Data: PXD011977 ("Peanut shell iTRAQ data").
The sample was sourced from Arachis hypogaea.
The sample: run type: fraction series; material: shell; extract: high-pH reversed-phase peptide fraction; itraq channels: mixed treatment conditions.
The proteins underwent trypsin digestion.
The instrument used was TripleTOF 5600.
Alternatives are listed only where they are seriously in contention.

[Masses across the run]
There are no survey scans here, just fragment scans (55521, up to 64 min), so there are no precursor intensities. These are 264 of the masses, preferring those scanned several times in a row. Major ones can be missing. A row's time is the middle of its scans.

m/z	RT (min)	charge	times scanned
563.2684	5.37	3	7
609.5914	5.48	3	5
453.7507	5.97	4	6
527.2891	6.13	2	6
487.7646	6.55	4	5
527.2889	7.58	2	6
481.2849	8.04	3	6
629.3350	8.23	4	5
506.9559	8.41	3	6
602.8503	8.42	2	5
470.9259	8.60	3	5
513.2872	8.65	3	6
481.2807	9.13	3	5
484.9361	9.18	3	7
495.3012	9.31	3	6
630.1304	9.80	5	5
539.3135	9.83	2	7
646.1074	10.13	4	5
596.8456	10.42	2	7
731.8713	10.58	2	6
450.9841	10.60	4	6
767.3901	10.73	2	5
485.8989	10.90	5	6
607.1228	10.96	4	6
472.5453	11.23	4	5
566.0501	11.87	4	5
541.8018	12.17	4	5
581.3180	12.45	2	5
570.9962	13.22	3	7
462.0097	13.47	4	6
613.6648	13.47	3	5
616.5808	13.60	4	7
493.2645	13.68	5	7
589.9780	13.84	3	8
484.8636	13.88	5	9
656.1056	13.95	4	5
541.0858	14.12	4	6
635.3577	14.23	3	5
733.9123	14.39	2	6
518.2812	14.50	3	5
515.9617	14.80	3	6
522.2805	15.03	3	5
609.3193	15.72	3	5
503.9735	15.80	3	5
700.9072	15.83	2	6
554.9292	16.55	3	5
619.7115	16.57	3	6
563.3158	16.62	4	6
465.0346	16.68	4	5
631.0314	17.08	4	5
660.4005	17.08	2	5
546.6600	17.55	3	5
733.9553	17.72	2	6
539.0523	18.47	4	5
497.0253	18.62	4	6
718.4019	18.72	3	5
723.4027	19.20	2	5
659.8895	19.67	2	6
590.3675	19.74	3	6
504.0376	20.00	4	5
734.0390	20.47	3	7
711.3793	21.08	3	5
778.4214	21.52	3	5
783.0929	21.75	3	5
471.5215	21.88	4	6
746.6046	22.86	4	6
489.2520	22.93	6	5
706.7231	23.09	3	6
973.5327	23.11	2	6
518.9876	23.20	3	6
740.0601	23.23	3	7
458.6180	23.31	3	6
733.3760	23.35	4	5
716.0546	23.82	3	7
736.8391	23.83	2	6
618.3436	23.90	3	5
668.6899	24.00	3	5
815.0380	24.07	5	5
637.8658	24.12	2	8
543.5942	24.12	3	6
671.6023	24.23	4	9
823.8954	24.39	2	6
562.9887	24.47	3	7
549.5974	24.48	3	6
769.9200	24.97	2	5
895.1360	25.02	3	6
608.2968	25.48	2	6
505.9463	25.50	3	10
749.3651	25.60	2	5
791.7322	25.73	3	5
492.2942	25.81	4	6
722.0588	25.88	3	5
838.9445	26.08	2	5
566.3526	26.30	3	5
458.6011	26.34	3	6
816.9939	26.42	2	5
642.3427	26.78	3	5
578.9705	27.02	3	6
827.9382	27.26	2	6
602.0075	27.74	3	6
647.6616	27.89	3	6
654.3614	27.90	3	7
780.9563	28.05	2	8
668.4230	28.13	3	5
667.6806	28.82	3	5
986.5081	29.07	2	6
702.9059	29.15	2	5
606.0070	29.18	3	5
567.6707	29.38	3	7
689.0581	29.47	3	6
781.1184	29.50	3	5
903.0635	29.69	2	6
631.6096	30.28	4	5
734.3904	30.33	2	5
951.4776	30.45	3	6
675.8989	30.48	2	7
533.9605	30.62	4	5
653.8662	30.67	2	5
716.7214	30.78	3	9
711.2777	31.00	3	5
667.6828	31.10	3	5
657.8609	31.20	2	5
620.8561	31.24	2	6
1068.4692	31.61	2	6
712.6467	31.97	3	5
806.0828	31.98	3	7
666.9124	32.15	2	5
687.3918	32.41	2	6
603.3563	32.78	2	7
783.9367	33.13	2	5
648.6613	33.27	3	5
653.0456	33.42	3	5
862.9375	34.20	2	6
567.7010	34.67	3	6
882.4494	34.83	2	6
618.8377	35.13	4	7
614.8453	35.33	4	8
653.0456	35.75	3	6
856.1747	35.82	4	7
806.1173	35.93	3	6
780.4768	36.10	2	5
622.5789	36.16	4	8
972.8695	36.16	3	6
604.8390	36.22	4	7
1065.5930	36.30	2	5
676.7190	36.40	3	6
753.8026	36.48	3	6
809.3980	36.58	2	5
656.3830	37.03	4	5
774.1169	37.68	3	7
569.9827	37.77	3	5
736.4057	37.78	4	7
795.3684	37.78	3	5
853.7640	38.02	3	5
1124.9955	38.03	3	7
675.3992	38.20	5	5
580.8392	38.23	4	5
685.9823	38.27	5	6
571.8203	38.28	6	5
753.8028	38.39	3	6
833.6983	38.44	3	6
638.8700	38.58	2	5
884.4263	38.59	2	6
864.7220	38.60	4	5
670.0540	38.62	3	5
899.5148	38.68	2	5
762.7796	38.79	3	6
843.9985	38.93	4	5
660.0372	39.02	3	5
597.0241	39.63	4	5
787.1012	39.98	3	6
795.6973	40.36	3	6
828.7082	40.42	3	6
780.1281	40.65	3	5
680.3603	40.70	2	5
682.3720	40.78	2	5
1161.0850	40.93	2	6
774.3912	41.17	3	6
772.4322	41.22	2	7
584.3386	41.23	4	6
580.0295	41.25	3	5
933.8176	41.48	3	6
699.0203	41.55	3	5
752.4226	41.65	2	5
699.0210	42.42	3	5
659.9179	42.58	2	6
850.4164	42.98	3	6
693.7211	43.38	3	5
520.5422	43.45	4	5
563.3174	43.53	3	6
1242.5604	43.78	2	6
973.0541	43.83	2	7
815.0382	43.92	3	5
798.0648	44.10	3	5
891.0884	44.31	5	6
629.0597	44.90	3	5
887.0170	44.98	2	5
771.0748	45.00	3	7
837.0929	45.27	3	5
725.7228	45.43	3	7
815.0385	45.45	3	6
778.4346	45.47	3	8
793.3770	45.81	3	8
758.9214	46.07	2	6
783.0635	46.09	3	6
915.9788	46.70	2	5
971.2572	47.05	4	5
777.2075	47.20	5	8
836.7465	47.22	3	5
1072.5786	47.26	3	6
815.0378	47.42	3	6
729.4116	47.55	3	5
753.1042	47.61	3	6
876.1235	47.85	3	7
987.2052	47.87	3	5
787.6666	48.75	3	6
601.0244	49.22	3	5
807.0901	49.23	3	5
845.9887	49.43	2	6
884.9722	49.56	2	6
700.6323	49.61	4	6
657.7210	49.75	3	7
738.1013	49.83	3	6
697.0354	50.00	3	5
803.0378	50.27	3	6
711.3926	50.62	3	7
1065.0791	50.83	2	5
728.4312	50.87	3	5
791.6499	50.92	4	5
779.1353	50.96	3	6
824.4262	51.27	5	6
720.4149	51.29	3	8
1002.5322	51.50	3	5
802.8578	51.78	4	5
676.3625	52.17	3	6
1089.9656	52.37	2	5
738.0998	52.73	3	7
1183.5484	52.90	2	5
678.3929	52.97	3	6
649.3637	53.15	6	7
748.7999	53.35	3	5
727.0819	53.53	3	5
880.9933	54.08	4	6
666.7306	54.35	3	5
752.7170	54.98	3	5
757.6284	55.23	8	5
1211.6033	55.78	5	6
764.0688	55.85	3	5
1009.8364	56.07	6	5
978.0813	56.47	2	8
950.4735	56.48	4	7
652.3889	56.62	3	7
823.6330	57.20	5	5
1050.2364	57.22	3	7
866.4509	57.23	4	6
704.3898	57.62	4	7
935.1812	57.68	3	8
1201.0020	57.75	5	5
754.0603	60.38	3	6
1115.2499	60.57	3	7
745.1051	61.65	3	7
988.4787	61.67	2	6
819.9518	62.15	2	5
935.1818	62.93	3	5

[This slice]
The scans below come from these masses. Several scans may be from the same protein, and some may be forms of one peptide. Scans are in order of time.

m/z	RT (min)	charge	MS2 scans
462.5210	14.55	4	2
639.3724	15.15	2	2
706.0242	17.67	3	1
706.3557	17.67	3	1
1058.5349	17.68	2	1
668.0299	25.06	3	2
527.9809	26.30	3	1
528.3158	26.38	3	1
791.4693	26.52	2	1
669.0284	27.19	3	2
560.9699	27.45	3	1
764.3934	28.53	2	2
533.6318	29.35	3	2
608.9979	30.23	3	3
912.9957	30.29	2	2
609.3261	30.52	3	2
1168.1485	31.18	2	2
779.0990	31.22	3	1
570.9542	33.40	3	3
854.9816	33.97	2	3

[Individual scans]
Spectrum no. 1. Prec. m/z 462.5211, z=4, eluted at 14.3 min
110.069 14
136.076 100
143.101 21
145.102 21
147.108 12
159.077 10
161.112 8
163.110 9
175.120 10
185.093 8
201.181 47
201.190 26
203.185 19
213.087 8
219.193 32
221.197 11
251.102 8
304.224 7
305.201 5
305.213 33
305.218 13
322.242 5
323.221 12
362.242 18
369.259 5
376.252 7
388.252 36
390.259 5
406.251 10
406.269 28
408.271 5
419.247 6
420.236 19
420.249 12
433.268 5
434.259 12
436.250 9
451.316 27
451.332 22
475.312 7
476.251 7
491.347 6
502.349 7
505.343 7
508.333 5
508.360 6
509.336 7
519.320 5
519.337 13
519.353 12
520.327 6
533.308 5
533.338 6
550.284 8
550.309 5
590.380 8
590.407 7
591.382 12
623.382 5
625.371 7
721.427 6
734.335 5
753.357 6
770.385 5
Ions assigned: y1 +K(+304.21) at 451.316, y3(2+) +GT at 305.201, y5(2+) +TE at 420.249, y3-H2O at 591.382, whole tag at 305.213
Best candidate: (+304.21)-WSFLAVTEGTK(+304.21) (confidence 90%)
Source protein: Peroxisomal membrane protein PEX16 (Ahy_A02g006126, A0A445E909)

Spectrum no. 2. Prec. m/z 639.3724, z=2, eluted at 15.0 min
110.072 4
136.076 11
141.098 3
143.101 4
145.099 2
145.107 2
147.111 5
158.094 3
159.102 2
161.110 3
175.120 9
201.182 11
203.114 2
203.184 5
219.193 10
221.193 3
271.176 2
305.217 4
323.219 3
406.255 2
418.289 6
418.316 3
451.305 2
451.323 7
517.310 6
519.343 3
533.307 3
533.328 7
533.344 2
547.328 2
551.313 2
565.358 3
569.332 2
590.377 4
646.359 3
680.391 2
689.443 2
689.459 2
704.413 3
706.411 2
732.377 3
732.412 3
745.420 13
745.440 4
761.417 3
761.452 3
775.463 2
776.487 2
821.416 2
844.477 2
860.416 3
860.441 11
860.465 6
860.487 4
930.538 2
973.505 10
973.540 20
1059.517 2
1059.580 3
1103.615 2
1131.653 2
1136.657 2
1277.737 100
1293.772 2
Ions assigned: y1 +R at 175.120, y4 +TQL at 517.310, y5 +E at 646.359, y6 +V at 745.420, y7 +D at 860.441, b1 +(+304.21)-I at 418.289, b2 +D at 533.328, b7 at 1103.615, y1-NH3 at 158.094, y2-NH3 at 271.176, b5-H2O at 844.477, b6-NH3 at 973.505, precursor at 1277.737
Best candidate: (+304.21)-IDVETQLR (confidence 99%)
Source protein: Cell division cycle 5-like protein (Ahy_B02g060369, A0A445AID6)

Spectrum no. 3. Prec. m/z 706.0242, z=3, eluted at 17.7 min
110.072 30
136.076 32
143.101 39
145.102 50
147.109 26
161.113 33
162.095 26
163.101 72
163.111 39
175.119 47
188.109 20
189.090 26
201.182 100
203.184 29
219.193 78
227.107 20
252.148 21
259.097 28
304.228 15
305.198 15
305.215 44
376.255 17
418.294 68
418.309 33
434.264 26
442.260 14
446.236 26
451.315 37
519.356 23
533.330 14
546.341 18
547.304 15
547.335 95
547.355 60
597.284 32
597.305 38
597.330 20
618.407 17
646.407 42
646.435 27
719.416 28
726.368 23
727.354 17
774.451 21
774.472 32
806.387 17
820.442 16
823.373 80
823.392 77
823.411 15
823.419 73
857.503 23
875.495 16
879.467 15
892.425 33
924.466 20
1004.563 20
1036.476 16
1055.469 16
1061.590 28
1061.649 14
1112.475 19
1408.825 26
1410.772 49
Ions assigned: y1 +R at 175.119, y5 at 597.305, y7 +PE at 823.392, y9 +MT at 1055.469, b1 +(+304.21)-I at 418.294, b2 +E at 547.335, b3 +V at 646.407, b4 +Q at 774.472, b6 +TE at 1004.563, b7 +G at 1061.590, b5-H2O at 857.503, a3 at 618.407, Y immonium at 136.076, whole tag at 305.215
Best candidate: (+304.21)-IEVQTEGMTPETGTYR (confidence 99%)
Source protein: non-specific serine/threonine protein kinase (Ahy_A05g023424, A0A444YZ58)

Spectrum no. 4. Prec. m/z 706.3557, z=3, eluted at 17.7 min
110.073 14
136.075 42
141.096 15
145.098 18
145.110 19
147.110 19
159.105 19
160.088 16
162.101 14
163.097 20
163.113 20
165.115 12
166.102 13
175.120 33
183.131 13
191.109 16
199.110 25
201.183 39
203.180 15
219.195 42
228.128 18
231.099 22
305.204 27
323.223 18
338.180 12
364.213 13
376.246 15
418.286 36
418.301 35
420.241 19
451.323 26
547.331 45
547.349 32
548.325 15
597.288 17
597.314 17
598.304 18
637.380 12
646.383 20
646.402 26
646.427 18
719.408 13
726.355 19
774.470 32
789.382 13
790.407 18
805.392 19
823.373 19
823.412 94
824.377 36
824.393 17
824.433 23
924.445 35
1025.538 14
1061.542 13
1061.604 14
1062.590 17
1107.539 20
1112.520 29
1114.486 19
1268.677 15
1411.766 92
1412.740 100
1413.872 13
Ions assigned: y1 +R at 175.120, y2 +Y at 338.180, y5 +TGT at 597.288, y6 +E at 726.355, y8 +TP at 924.445, y10 +GM at 1112.520, b1 +(+304.21)-I at 418.301, b2 +E at 547.331, b3 +V at 646.402, b4 +Q at 774.470, y7-H2O at 805.392, Y immonium at 136.075
Best candidate: (+304.21)-IEVQTEGMTPETGTYR at M+1 (confidence 90%)
Source protein: non-specific serine/threonine protein kinase (Ahy_A05g023424, A0A444YZ58)

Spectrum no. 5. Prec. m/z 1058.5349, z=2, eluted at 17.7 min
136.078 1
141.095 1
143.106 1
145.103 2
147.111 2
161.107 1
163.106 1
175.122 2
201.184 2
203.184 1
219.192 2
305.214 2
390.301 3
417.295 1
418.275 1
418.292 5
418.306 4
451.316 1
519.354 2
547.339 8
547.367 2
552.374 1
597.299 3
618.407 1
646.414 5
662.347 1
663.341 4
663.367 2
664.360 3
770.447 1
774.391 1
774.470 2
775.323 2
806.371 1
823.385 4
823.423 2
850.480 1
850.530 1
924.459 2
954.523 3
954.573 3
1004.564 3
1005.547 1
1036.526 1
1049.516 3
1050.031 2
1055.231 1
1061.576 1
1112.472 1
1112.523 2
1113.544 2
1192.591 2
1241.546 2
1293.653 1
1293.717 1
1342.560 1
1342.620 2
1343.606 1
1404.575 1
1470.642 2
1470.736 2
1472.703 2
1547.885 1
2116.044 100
Same neutral mass as scan 3, at another charge and at about the same time. The peaks in common include that scan's b2, b3, b4, b6, b7, y1, y5 and y7.
Ions assigned: y1 +R at 175.122, y5 at 597.299, y7 +PE at 823.385, y8 +T at 924.459, y10 +GM at 1112.523, y11 +E at 1241.546, y12 +T at 1342.620, y13 +Q at 1470.642, b1 +(+304.21)-I at 418.292, b2 +E at 547.339, b3 +V at 646.414, b4 +Q at 774.470, b6 +TE at 1004.564, b7 +G at 1061.576, b9 +MT at 1293.653, y7-NH3 at 806.371, a1 at 390.301, a2 at 519.354, a3 at 618.407, precursor-H2O(2+) at 1049.516, precursor-NH3(2+) at 1050.031, precursor at 2116.044, Y immonium at 136.078, whole tag at 305.214
Best candidate: (+304.21)-IEVQTEGMTPETGTYR (confidence 99%)
Source protein: non-specific serine/threonine protein kinase (Ahy_A05g023424, A0A444YZ58)

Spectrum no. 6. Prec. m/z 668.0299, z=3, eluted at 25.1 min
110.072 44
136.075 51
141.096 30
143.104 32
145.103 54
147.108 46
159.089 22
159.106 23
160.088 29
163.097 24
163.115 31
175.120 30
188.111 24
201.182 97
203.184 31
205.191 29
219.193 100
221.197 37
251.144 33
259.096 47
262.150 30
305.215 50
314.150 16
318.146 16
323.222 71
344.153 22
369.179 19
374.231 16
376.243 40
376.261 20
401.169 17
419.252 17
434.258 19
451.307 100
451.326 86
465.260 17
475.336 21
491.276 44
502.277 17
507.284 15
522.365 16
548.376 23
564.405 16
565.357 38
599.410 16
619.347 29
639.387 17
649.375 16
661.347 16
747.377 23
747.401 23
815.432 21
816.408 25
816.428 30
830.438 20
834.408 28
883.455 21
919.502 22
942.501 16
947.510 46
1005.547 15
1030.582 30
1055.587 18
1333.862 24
Ions assigned: y1 +K(+304.21) at 451.326, y2 +N at 565.357, y5 +DDF at 942.501, y6 +L at 1055.587, b1 +(+304.21)-A at 376.243, b2 +D at 491.276, b3 +Q at 619.347, b4 +Q at 747.401, b6 +SI at 947.510, b5-H2O at 816.408, whole tag at 305.215
Best candidate: (+304.21)-ADQQSILDDFNK(+304.21) (confidence 99%)
Source protein: Vps53 N-terminal domain-containing protein (Ahy_B06g083708, A0A444YQ82)

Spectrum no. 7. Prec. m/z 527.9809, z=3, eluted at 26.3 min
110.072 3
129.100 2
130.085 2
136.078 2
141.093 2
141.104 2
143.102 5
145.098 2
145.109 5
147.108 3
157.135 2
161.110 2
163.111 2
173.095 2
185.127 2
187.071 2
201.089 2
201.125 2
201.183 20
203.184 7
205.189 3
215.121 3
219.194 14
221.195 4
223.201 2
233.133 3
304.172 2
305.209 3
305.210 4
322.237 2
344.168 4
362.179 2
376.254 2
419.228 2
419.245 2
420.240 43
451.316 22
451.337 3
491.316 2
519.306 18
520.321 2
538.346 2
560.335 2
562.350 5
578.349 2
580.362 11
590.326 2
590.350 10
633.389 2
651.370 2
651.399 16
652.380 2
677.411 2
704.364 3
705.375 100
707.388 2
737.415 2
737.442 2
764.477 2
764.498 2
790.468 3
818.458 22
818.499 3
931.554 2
Ions assigned: y1 +K(+304.21) at 451.316, y2 +E at 580.362, y3 +A at 651.399, y4 +L at 764.477, b1 +(+304.21)-D at 420.240, b2 +V at 519.306, b3 +A at 590.350, b4 +D at 705.375, b5 +I at 818.458, b6 +L at 931.554, y3-H2O at 633.389, a2 at 491.316, a3 at 562.350, a5 at 790.468, internal-LA-CO at 157.135, internal-LA at 185.127, internal-AD at 187.071, internal-AE at 201.089
Best candidate: (+304.21)-DVADILAEK(+304.21) (confidence 99%)
Source protein: AB hydrolase-1 domain-containing protein (Ahy_B04g072242, A0A444ZMU5)

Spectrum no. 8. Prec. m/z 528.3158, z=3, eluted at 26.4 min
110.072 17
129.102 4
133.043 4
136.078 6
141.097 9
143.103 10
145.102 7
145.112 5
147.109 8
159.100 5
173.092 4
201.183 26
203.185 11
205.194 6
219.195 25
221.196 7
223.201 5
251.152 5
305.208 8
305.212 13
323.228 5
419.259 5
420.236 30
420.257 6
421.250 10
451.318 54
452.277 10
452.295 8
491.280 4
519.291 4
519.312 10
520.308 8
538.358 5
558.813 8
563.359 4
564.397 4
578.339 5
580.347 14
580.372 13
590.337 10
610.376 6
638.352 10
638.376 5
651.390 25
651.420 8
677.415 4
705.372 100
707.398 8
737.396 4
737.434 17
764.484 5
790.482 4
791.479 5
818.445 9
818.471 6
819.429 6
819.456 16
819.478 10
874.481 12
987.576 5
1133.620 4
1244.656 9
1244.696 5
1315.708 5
Ions assigned: y1 +K(+304.21) at 451.318, y2 +E at 580.372, y3 +A at 651.390, y4 +L at 764.484, b1 +(+304.21)-D at 420.236, b2 +V at 519.312, b3 +A at 590.337, b4 +D at 705.372, b5 +I at 818.445, whole tag at 305.212
Best candidate: (+304.21)-DVADILAEK(+304.21) at M+1 (confidence 99%)
Source protein: AB hydrolase-1 domain-containing protein (Ahy_B04g072242, A0A444ZMU5)

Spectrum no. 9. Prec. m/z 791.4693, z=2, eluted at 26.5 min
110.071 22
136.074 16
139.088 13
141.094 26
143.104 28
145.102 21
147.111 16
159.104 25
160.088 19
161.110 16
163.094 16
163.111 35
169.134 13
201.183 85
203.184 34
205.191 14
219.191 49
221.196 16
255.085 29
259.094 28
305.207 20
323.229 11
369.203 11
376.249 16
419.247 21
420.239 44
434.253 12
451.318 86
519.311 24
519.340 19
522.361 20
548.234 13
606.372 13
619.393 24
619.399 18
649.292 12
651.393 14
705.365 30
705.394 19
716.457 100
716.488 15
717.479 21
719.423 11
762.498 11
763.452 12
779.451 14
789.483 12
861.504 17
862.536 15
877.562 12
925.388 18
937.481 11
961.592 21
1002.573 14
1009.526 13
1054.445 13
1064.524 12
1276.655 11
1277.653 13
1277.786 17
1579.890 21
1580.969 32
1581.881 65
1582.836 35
The same neutral mass as scan 7, at another charge and at about the same time. The peaks in common include that scan's b1, b2, b4, y1 and y3.
Ions assigned: y1 +K(+304.21) at 451.318, y3 +AE at 651.393, y5 +IL at 877.562, b1 +(+304.21)-D at 420.239, b2 +V at 519.311, b4 +AD at 705.365, b7 +ILA at 1002.573
Best candidate: (+304.21)-DVADILAEK(+304.21) (confidence 98%)
Source protein: AB hydrolase-1 domain-containing protein (Ahy_B04g072242, A0A444ZMU5)

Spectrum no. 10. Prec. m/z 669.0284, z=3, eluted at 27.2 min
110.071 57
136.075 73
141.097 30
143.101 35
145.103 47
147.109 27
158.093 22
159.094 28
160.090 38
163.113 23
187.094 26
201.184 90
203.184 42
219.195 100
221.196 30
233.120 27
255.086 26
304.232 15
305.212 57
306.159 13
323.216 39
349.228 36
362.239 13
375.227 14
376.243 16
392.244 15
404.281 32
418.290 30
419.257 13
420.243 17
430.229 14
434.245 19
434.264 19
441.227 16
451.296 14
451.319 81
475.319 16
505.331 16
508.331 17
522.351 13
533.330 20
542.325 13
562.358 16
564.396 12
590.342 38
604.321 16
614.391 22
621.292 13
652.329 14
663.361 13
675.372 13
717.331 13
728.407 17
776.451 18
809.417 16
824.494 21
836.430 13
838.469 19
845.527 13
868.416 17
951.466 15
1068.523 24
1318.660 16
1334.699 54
Ions assigned: y1 +K(+304.21) at 451.319, y4 +PFE at 824.494, b1 +(+304.21)-G at 362.239, b2 +I at 475.319, b3 +D at 590.342, b7 at 1068.523, a3 at 562.358, precursor-NH3(3+) at 663.361, Y immonium at 136.075, whole tag at 305.212
Best candidate: (+304.21)-GIDYN(+0.98)AEIPFEK(+304.21) (confidence 45%)
Source protein: Cell division cycle 5-like protein (Ahy_B02g060369, A0A445AID6), if the peptide is right

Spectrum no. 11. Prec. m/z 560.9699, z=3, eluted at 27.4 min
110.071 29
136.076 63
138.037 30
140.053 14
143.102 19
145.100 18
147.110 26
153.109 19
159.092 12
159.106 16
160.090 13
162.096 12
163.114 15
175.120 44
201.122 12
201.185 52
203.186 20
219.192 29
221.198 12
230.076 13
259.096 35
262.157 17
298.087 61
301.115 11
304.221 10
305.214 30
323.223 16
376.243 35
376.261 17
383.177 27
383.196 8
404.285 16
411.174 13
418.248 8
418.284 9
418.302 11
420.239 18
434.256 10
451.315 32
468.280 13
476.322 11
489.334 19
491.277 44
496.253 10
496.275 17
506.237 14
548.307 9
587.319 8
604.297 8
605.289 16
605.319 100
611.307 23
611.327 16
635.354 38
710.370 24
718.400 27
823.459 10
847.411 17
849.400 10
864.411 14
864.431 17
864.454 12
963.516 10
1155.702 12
Ions assigned: y1 +R at 175.120, y5 at 635.354, y7 +ND at 864.431, b1 +(+304.21)-A at 376.243, b2 +D at 491.277, b3 +N at 605.319, b4 +I at 718.400, y3-NH3 at 418.248, y7-NH3 at 847.411, b3-H2O at 587.319, internal-NDA at 301.115, whole tag at 305.214
Best candidate: (+304.21)-ADNIVNDAEFIR (confidence 98%)
Source protein: AB hydrolase-1 domain-containing protein (Ahy_B04g072242, A0A444ZMU5)

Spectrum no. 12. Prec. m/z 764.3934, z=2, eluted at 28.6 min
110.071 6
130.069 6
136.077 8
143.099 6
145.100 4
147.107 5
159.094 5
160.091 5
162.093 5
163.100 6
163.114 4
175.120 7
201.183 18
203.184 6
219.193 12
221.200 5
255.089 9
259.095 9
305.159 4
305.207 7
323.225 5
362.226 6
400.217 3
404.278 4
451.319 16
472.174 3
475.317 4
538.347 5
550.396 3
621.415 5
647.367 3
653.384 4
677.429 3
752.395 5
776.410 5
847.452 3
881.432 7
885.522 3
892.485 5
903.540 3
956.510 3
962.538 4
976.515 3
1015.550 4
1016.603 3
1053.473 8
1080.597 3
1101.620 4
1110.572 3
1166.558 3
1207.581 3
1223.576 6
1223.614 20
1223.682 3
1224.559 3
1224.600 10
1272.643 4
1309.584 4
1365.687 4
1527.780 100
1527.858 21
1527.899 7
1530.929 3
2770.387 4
Ions assigned: y1 +R at 175.120, y7 at 881.432, y9 +GD at 1053.473, y10 +L at 1166.558, b2 +(+304.21)-GL at 475.317, b4 +GD at 647.367, b5 +E at 776.410, b6 +A at 847.452, y2-NH3 at 305.159, precursor at 1527.780
Best candidate: (+304.21)-GLGDEAEMVFR (confidence 90%)
Source protein: Smr domain-containing protein (Ahy_B01g057105, A0A445B0D7)

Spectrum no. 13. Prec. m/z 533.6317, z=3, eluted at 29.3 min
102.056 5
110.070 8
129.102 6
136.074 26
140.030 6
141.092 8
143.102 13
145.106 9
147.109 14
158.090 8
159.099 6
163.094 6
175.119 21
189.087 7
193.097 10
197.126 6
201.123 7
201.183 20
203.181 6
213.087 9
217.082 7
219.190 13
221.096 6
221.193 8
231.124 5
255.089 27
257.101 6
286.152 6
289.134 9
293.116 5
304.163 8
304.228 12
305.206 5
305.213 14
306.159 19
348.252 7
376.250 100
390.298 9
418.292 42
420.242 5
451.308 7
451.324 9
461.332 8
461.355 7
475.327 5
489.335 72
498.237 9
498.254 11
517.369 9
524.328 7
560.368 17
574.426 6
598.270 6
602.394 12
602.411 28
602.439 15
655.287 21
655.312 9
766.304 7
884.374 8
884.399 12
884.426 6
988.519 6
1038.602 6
Ions assigned: y1 +R at 175.119, y2 +M at 306.159, y4 +YE at 598.270, y5 +G at 655.287, y7 +TQ at 884.399, b1 +(+304.21)-A at 376.250, b2 +I at 489.335, b3 +L at 602.411, y1-NH3 at 158.090, y2-NH3 at 289.134, a1 at 348.252, a2 at 461.332, a3 at 574.426, internal-YE at 293.116, E immonium at 102.056, Y immonium at 136.074, whole tag at 305.213
Best candidate: (+304.21)-AILLTQGYEMR (confidence 99%)
Source protein: Cell division cycle 5-like protein (Ahy_B02g060369, A0A445AID6)

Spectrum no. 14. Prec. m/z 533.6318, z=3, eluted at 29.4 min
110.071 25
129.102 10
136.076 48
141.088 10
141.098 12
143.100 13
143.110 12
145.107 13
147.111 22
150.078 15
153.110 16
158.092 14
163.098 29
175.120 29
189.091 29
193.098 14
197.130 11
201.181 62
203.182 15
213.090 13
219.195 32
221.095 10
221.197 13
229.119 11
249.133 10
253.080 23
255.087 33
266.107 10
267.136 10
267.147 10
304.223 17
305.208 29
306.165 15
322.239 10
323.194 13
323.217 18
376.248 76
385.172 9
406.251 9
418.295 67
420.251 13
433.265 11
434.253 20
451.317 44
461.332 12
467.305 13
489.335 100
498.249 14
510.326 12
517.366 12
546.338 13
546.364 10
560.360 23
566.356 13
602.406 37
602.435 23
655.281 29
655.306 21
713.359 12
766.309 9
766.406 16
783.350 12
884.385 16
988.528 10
The same precursor as scan 13 and at about the same time. The peaks in common include that scan's b1, b2, y1, y2, y5 and y7.
Ions assigned: y1 +R at 175.120, y2 +M at 306.165, y5 +GYE at 655.281, y6 +Q at 783.350, y7 +T at 884.385, b1 +(+304.21)-A at 376.248, b2 +I at 489.335, y1-NH3 at 158.092, y6-NH3 at 766.309, a2 at 461.332, Y immonium at 136.076
Best candidate: (+304.21)-AILLTQGYEMR (confidence 99%)
Source protein: Cell division cycle 5-like protein (Ahy_B02g060369, A0A445AID6)

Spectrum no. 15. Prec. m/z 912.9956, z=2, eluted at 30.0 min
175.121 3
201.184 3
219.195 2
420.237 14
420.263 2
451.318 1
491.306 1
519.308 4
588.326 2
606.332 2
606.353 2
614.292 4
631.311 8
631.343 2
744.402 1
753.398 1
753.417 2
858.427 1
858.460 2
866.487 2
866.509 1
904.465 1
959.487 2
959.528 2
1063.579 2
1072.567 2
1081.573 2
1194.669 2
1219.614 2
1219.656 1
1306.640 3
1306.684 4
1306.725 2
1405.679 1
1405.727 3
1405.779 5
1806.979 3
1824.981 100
Ions assigned: y1 +R at 175.121, y6 at 631.311, y7 +L at 744.402, y8 +N at 858.427, y9 +T at 959.487, y10 +L at 1072.567, y11 +F at 1219.656, y12 +S at 1306.684, y13 +V at 1405.727, b1 +(+304.21)-D at 420.237, b2 +V at 519.308, b3 +S at 606.332, b4 +F at 753.417, b5 +L at 866.487, b7 +TN at 1081.573, b8 +L at 1194.669, y6-NH3 at 614.292, b3-H2O at 588.326, b7-H2O at 1063.579, a2 at 491.306, precursor-NH3(2+) at 904.465
Best candidate: (+304.21)-DVSFLTNLPGSSQR (confidence 99%)
Source protein: NAD-dependent epimerase/dehydratase domain-containing protein (Ahy_B08g089769, A0A444XYR4)

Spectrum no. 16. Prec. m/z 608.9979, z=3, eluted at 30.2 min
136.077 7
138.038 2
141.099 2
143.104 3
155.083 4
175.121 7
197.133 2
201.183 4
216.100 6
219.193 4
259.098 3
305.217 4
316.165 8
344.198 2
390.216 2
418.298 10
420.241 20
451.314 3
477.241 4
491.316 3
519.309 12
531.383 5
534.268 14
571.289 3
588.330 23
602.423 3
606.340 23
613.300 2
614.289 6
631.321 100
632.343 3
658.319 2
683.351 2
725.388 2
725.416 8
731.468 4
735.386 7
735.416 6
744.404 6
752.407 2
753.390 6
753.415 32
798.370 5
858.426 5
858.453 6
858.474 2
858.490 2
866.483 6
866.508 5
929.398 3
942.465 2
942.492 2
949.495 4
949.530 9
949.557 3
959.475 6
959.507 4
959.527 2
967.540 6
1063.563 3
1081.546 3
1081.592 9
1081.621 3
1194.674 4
Same neutral mass as scan 15, in a different charge state and at about the same time. The peaks in common include that scan's b4, b5, b7, b8, y1, y6, y7 and y9.
Ions assigned: y1 +R at 175.121, y3 +SQ at 390.216, y4 +S at 477.241, y5 +G at 534.268, y6 +P at 631.321, y6(2+) at 316.165, y7 +L at 744.404, y8 +N at 858.453, y9 +T at 959.475, b1 +(+304.21)-D at 420.241, b2 +V at 519.309, b3 +S at 606.340, b4 +F at 753.415, b5 +L at 866.483, b6 +T at 967.540, b7 +N at 1081.592, b8 +L at 1194.674, y6-H2O at 613.300, y6-NH3 at 614.289, y9-NH3 at 942.465, b3-H2O at 588.330, b4-H2O at 735.386, b6-H2O at 949.530, b7-H2O at 1063.563, a2 at 491.316, a4 at 725.416, internal-PG at 155.083, internal-TN at 216.100, whole tag at 305.217
Best candidate: (+304.21)-DVSFLTNLPGSSQR (confidence 99%)
Source protein: NAD-dependent epimerase/dehydratase domain-containing protein (Ahy_B08g089769, A0A444XYR4)

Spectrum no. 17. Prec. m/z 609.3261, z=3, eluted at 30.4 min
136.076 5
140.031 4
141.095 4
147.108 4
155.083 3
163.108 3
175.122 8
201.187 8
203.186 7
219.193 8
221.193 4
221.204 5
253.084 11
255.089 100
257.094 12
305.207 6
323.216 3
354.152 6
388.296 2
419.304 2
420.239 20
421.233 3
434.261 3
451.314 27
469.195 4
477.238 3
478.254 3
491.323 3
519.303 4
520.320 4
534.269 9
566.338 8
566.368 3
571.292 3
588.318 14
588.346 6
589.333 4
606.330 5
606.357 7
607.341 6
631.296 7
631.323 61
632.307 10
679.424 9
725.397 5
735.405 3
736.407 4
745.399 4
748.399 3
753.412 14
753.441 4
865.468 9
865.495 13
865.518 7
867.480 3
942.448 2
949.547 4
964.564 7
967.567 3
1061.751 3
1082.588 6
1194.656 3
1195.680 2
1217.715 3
Compared with scan 15, this peptide measures about 0.98 Da heavier. Recurring here: that scan's b1, b2, b3, b4, y1 and y6.
Ions assigned: y1 +R at 175.122, y4 +SSQ at 477.238, y5 +G at 534.269, y6 +P at 631.323, b1 +(+304.21)-D at 420.239, b2 +V at 519.303, b3 +S at 606.330, b4 +F at 753.412, b7 +LTN(+0.98) at 1082.588, y9-H2O at 942.448, b3-H2O at 588.318, b4-H2O at 735.405, b6-H2O at 949.547
Best candidate: (+304.21)-DVSFLTN(+0.98)LPGSSQR (confidence 85%); or (+304.21)-DVSFLTNLPGSSQR at M+1 (confidence 5%)
Either deamidation, or the instrument picked a heavier isotope.
Source protein: NAD-dependent epimerase/dehydratase domain-containing protein (Ahy_B08g089769, A0A444XYR4)

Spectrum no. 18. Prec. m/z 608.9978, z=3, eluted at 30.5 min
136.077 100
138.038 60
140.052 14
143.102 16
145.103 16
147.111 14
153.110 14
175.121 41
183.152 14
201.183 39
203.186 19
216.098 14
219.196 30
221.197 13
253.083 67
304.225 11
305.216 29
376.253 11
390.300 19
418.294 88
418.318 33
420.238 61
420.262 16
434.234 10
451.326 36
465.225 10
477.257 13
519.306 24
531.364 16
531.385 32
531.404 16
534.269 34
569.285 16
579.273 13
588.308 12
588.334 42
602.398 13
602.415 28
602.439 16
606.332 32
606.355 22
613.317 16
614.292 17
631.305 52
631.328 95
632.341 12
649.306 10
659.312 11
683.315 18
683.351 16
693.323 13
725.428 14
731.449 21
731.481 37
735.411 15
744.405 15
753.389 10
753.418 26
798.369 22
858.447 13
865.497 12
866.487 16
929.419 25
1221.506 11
The same precursor as scan 16 and at about the same time. Shared peaks include that scan's b3, b4, b5, y1, y5, y6, y7 and y8.
Ions assigned: y1 +R at 175.121, y5 at 534.269, y6 +P at 631.305, y7 +L at 744.405, y8 +N at 858.447, b1 +(+304.21)-D at 420.238, b2 +V at 519.306, b3 +S at 606.332, b4 +F at 753.418, b5 +L at 866.487, y6-H2O at 613.317, y6-NH3 at 614.292, b3-H2O at 588.334, b4-H2O at 735.411
Best candidate: (+304.21)-DVSFLTNLPGSSQR (confidence 99%)
Source protein: NAD-dependent epimerase/dehydratase domain-containing protein (Ahy_B08g089769, A0A444XYR4)

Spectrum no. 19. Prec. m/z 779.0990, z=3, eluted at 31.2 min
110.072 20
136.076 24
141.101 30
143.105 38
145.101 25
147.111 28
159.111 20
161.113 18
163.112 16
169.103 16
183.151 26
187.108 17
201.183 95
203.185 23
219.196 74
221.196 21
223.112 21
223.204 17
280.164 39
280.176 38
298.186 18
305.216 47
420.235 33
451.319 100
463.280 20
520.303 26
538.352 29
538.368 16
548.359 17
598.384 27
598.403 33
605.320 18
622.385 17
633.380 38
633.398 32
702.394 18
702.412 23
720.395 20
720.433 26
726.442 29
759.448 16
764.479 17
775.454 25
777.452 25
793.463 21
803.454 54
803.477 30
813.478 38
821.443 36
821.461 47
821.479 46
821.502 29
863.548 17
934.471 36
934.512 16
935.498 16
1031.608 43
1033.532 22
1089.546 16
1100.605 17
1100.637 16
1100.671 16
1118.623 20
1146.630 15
Ions assigned: y1 +K(+304.21) at 451.319, y2 +F at 598.384, y3 +Q at 726.442, y4 +S at 813.478, b2 +(+304.21)-GT at 463.280, b3 +G at 520.303, b4 +L at 633.380, b5 +S at 720.433, b6 +T at 821.461, b8 +PL at 1031.608, b9 +S at 1118.623, b5-H2O at 702.412, b6-H2O at 803.454, b9-H2O at 1100.637
Best candidate: (+304.21)-GTGLSTPLSVSSMSQFK(+304.21) (confidence 99%)
Source protein: AB hydrolase-1 domain-containing protein (Ahy_B04g072242, A0A444ZMU5)

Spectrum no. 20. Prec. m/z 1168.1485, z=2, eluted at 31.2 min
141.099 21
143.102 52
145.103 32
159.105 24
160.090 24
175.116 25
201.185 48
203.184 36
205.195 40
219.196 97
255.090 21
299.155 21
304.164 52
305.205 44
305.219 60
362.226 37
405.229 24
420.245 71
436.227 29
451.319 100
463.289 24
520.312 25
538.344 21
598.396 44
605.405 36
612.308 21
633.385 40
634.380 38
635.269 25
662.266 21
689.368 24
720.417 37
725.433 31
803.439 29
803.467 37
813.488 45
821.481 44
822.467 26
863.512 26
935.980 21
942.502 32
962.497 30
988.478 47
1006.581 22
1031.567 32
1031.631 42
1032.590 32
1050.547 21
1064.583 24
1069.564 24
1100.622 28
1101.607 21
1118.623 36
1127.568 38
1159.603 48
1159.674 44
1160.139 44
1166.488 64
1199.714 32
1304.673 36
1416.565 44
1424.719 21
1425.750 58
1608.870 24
Same neutral mass as scan 19, in a different charge state and at about the same time. The peaks in common include that scan's b2, b3, b4, b5, b8, y1, y2 and y4.
Ions assigned: y1 +K(+304.21) at 451.319, y2 +F at 598.396, y4 +SQ at 813.488, y6 +SM at 1031.567, b2 +(+304.21)-GT at 463.289, b3 +G at 520.312, b4 +L at 633.385, b5 +S at 720.417, b6 +T at 821.481, b8 +PL at 1031.631, b6-H2O at 803.467, b9-H2O at 1100.622, b10-H2O at 1199.714, a4 at 605.405, whole tag at 305.219
Best candidate: (+304.21)-GTGLSTPLSVSSMSQFK(+304.21) (confidence 99%)
Source protein: AB hydrolase-1 domain-containing protein (Ahy_B04g072242, A0A444ZMU5)

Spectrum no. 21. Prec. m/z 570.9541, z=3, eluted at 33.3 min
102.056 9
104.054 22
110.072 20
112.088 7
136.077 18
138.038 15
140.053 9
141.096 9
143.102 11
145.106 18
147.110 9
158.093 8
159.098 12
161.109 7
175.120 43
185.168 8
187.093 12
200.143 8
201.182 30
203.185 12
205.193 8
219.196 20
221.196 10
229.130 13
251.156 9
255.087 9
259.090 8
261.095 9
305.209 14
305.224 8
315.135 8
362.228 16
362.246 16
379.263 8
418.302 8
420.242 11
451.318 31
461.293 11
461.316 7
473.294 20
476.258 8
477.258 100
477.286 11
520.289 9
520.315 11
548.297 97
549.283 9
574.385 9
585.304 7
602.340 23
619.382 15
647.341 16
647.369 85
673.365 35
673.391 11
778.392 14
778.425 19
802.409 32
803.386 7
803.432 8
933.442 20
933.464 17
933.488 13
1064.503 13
Ions assigned: y1 +R at 175.120, y6 at 673.365, y7 +E at 802.409, y8 +M at 933.442, y9 +M at 1064.503, b1 +(+304.21)-G at 362.228, b2 +D at 477.258, b3 +A at 548.297, b4 +V at 647.369, b5 +M at 778.392, y1-NH3 at 158.093, y2-NH3 at 229.130, y5-NH3 at 585.304, E immonium at 102.056, M immonium at 104.054, R-NH3 immonium at 112.088
Best candidate: (+304.21)-GDAVMMEAENLAR (confidence 99%)
Source protein: Cell division cycle 5-like protein (Ahy_B02g060369, A0A445AID6)

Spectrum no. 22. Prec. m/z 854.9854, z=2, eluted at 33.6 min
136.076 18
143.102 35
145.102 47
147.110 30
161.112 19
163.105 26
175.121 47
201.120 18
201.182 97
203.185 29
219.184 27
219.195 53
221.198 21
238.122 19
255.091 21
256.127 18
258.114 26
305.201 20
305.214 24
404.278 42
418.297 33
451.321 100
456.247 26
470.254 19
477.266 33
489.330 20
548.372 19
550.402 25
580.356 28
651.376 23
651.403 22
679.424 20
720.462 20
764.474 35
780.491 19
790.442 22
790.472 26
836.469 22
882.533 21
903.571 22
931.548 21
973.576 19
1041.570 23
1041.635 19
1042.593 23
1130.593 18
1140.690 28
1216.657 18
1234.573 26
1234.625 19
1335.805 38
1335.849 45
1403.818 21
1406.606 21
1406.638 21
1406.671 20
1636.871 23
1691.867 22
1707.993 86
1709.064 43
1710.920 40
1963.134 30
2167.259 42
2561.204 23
Ions assigned: y1 +K(+304.21) at 451.321, y2 +E at 580.356, y3 +A at 651.403, y4 +L at 764.474, y6 +NY at 1041.570, b4 at 456.247, b6-NH3 at 651.376, Y immonium at 136.076, whole tag at 305.214
Best candidate: VVQELVNYLAEK(+304.21) (confidence 70%)
Source protein: AB hydrolase-1 domain-containing protein (Ahy_B04g072242, A0A444ZMU5), if the peptide is right

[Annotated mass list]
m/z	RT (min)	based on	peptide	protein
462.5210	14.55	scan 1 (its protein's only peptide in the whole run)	(+304.21)-WSFLAVTEGTK(+304.21)	Peroxisomal membrane protein PEX16 (A0A445E909) (rests on one peptide)
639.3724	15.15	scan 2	(+304.21)-IDVETQLR	Cell division cycle 5-like protein (A0A445AID6)
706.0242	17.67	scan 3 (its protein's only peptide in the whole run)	(+304.21)-IEVQTEGMTPETGTYR	non-specific serine/threonine protein kinase (A0A444YZ58) (rests on one peptide)
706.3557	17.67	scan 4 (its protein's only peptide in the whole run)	(+304.21)-IEVQTEGMTPETGTYR at M+1	non-specific serine/threonine protein kinase (A0A444YZ58) (rests on one peptide)
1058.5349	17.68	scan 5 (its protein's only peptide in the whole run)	(+304.21)-IEVQTEGMTPETGTYR	non-specific serine/threonine protein kinase (A0A444YZ58) (rests on one peptide)
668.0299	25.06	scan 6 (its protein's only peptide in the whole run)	(+304.21)-ADQQSILDDFNK(+304.21)	Vps53 N-terminal domain-containing protein (A0A444YQ82) (rests on one peptide)
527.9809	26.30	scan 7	(+304.21)-DVADILAEK(+304.21)	AB hydrolase-1 domain-containing protein (A0A444ZMU5)
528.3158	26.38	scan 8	(+304.21)-DVADILAEK(+304.21) at M+1	AB hydrolase-1 domain-containing protein (A0A444ZMU5)
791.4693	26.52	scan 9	(+304.21)-DVADILAEK(+304.21)	AB hydrolase-1 domain-containing protein (A0A444ZMU5)
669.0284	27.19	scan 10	(+304.21)-GIDYN(+0.98)AEIPFEK(+304.21) (only a guess)	Cell division cycle 5-like protein (A0A445AID6), if the peptide is right
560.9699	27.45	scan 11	(+304.21)-ADNIVNDAEFIR	AB hydrolase-1 domain-containing protein (A0A444ZMU5)
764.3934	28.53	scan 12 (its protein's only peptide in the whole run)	(+304.21)-GLGDEAEMVFR	Smr domain-containing protein (A0A445B0D7) (rests on one peptide)
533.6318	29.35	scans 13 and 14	(+304.21)-AILLTQGYEMR	Cell division cycle 5-like protein (A0A445AID6)
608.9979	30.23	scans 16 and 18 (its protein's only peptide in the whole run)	(+304.21)-DVSFLTNLPGSSQR	NAD-dependent epimerase/dehydratase domain-containing protein (A0A444XYR4) (rests on one peptide)
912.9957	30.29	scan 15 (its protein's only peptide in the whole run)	(+304.21)-DVSFLTNLPGSSQR	NAD-dependent epimerase/dehydratase domain-containing protein (A0A444XYR4) (rests on one peptide)
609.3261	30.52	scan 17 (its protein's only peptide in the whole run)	(+304.21)-DVSFLTN(+0.98)LPGSSQR	NAD-dependent epimerase/dehydratase domain-containing protein (A0A444XYR4) (rests on one peptide)
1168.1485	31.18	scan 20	(+304.21)-GTGLSTPLSVSSMSQFK(+304.21)	AB hydrolase-1 domain-containing protein (A0A444ZMU5)
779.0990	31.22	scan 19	(+304.21)-GTGLSTPLSVSSMSQFK(+304.21)	AB hydrolase-1 domain-containing protein (A0A444ZMU5)
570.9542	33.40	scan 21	(+304.21)-GDAVMMEAENLAR	Cell division cycle 5-like protein (A0A445AID6)
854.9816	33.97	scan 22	VVQELVNYLAEK(+304.21) (uncertain)	AB hydrolase-1 domain-containing protein (A0A444ZMU5), if the peptide is right

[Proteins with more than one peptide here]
- Scans 2, 13, 14 and 21: 3 peptides of Cell division cycle 5-like protein (Ahy_B02g060369, A0A445AID6). These scans cover residues 251-258, 361-373 and 714-724 of its 969 residues. Scan 10 may belong here too.
- Scans 7, 8, 9, 11, 19 and 20: 3 peptides of AB hydrolase-1 domain-containing protein (Ahy_B04g072242, A0A444ZMU5). These scans cover residues 4-20, 34-45 and 279-287 of its 367 residues. Scan 22 may belong here too.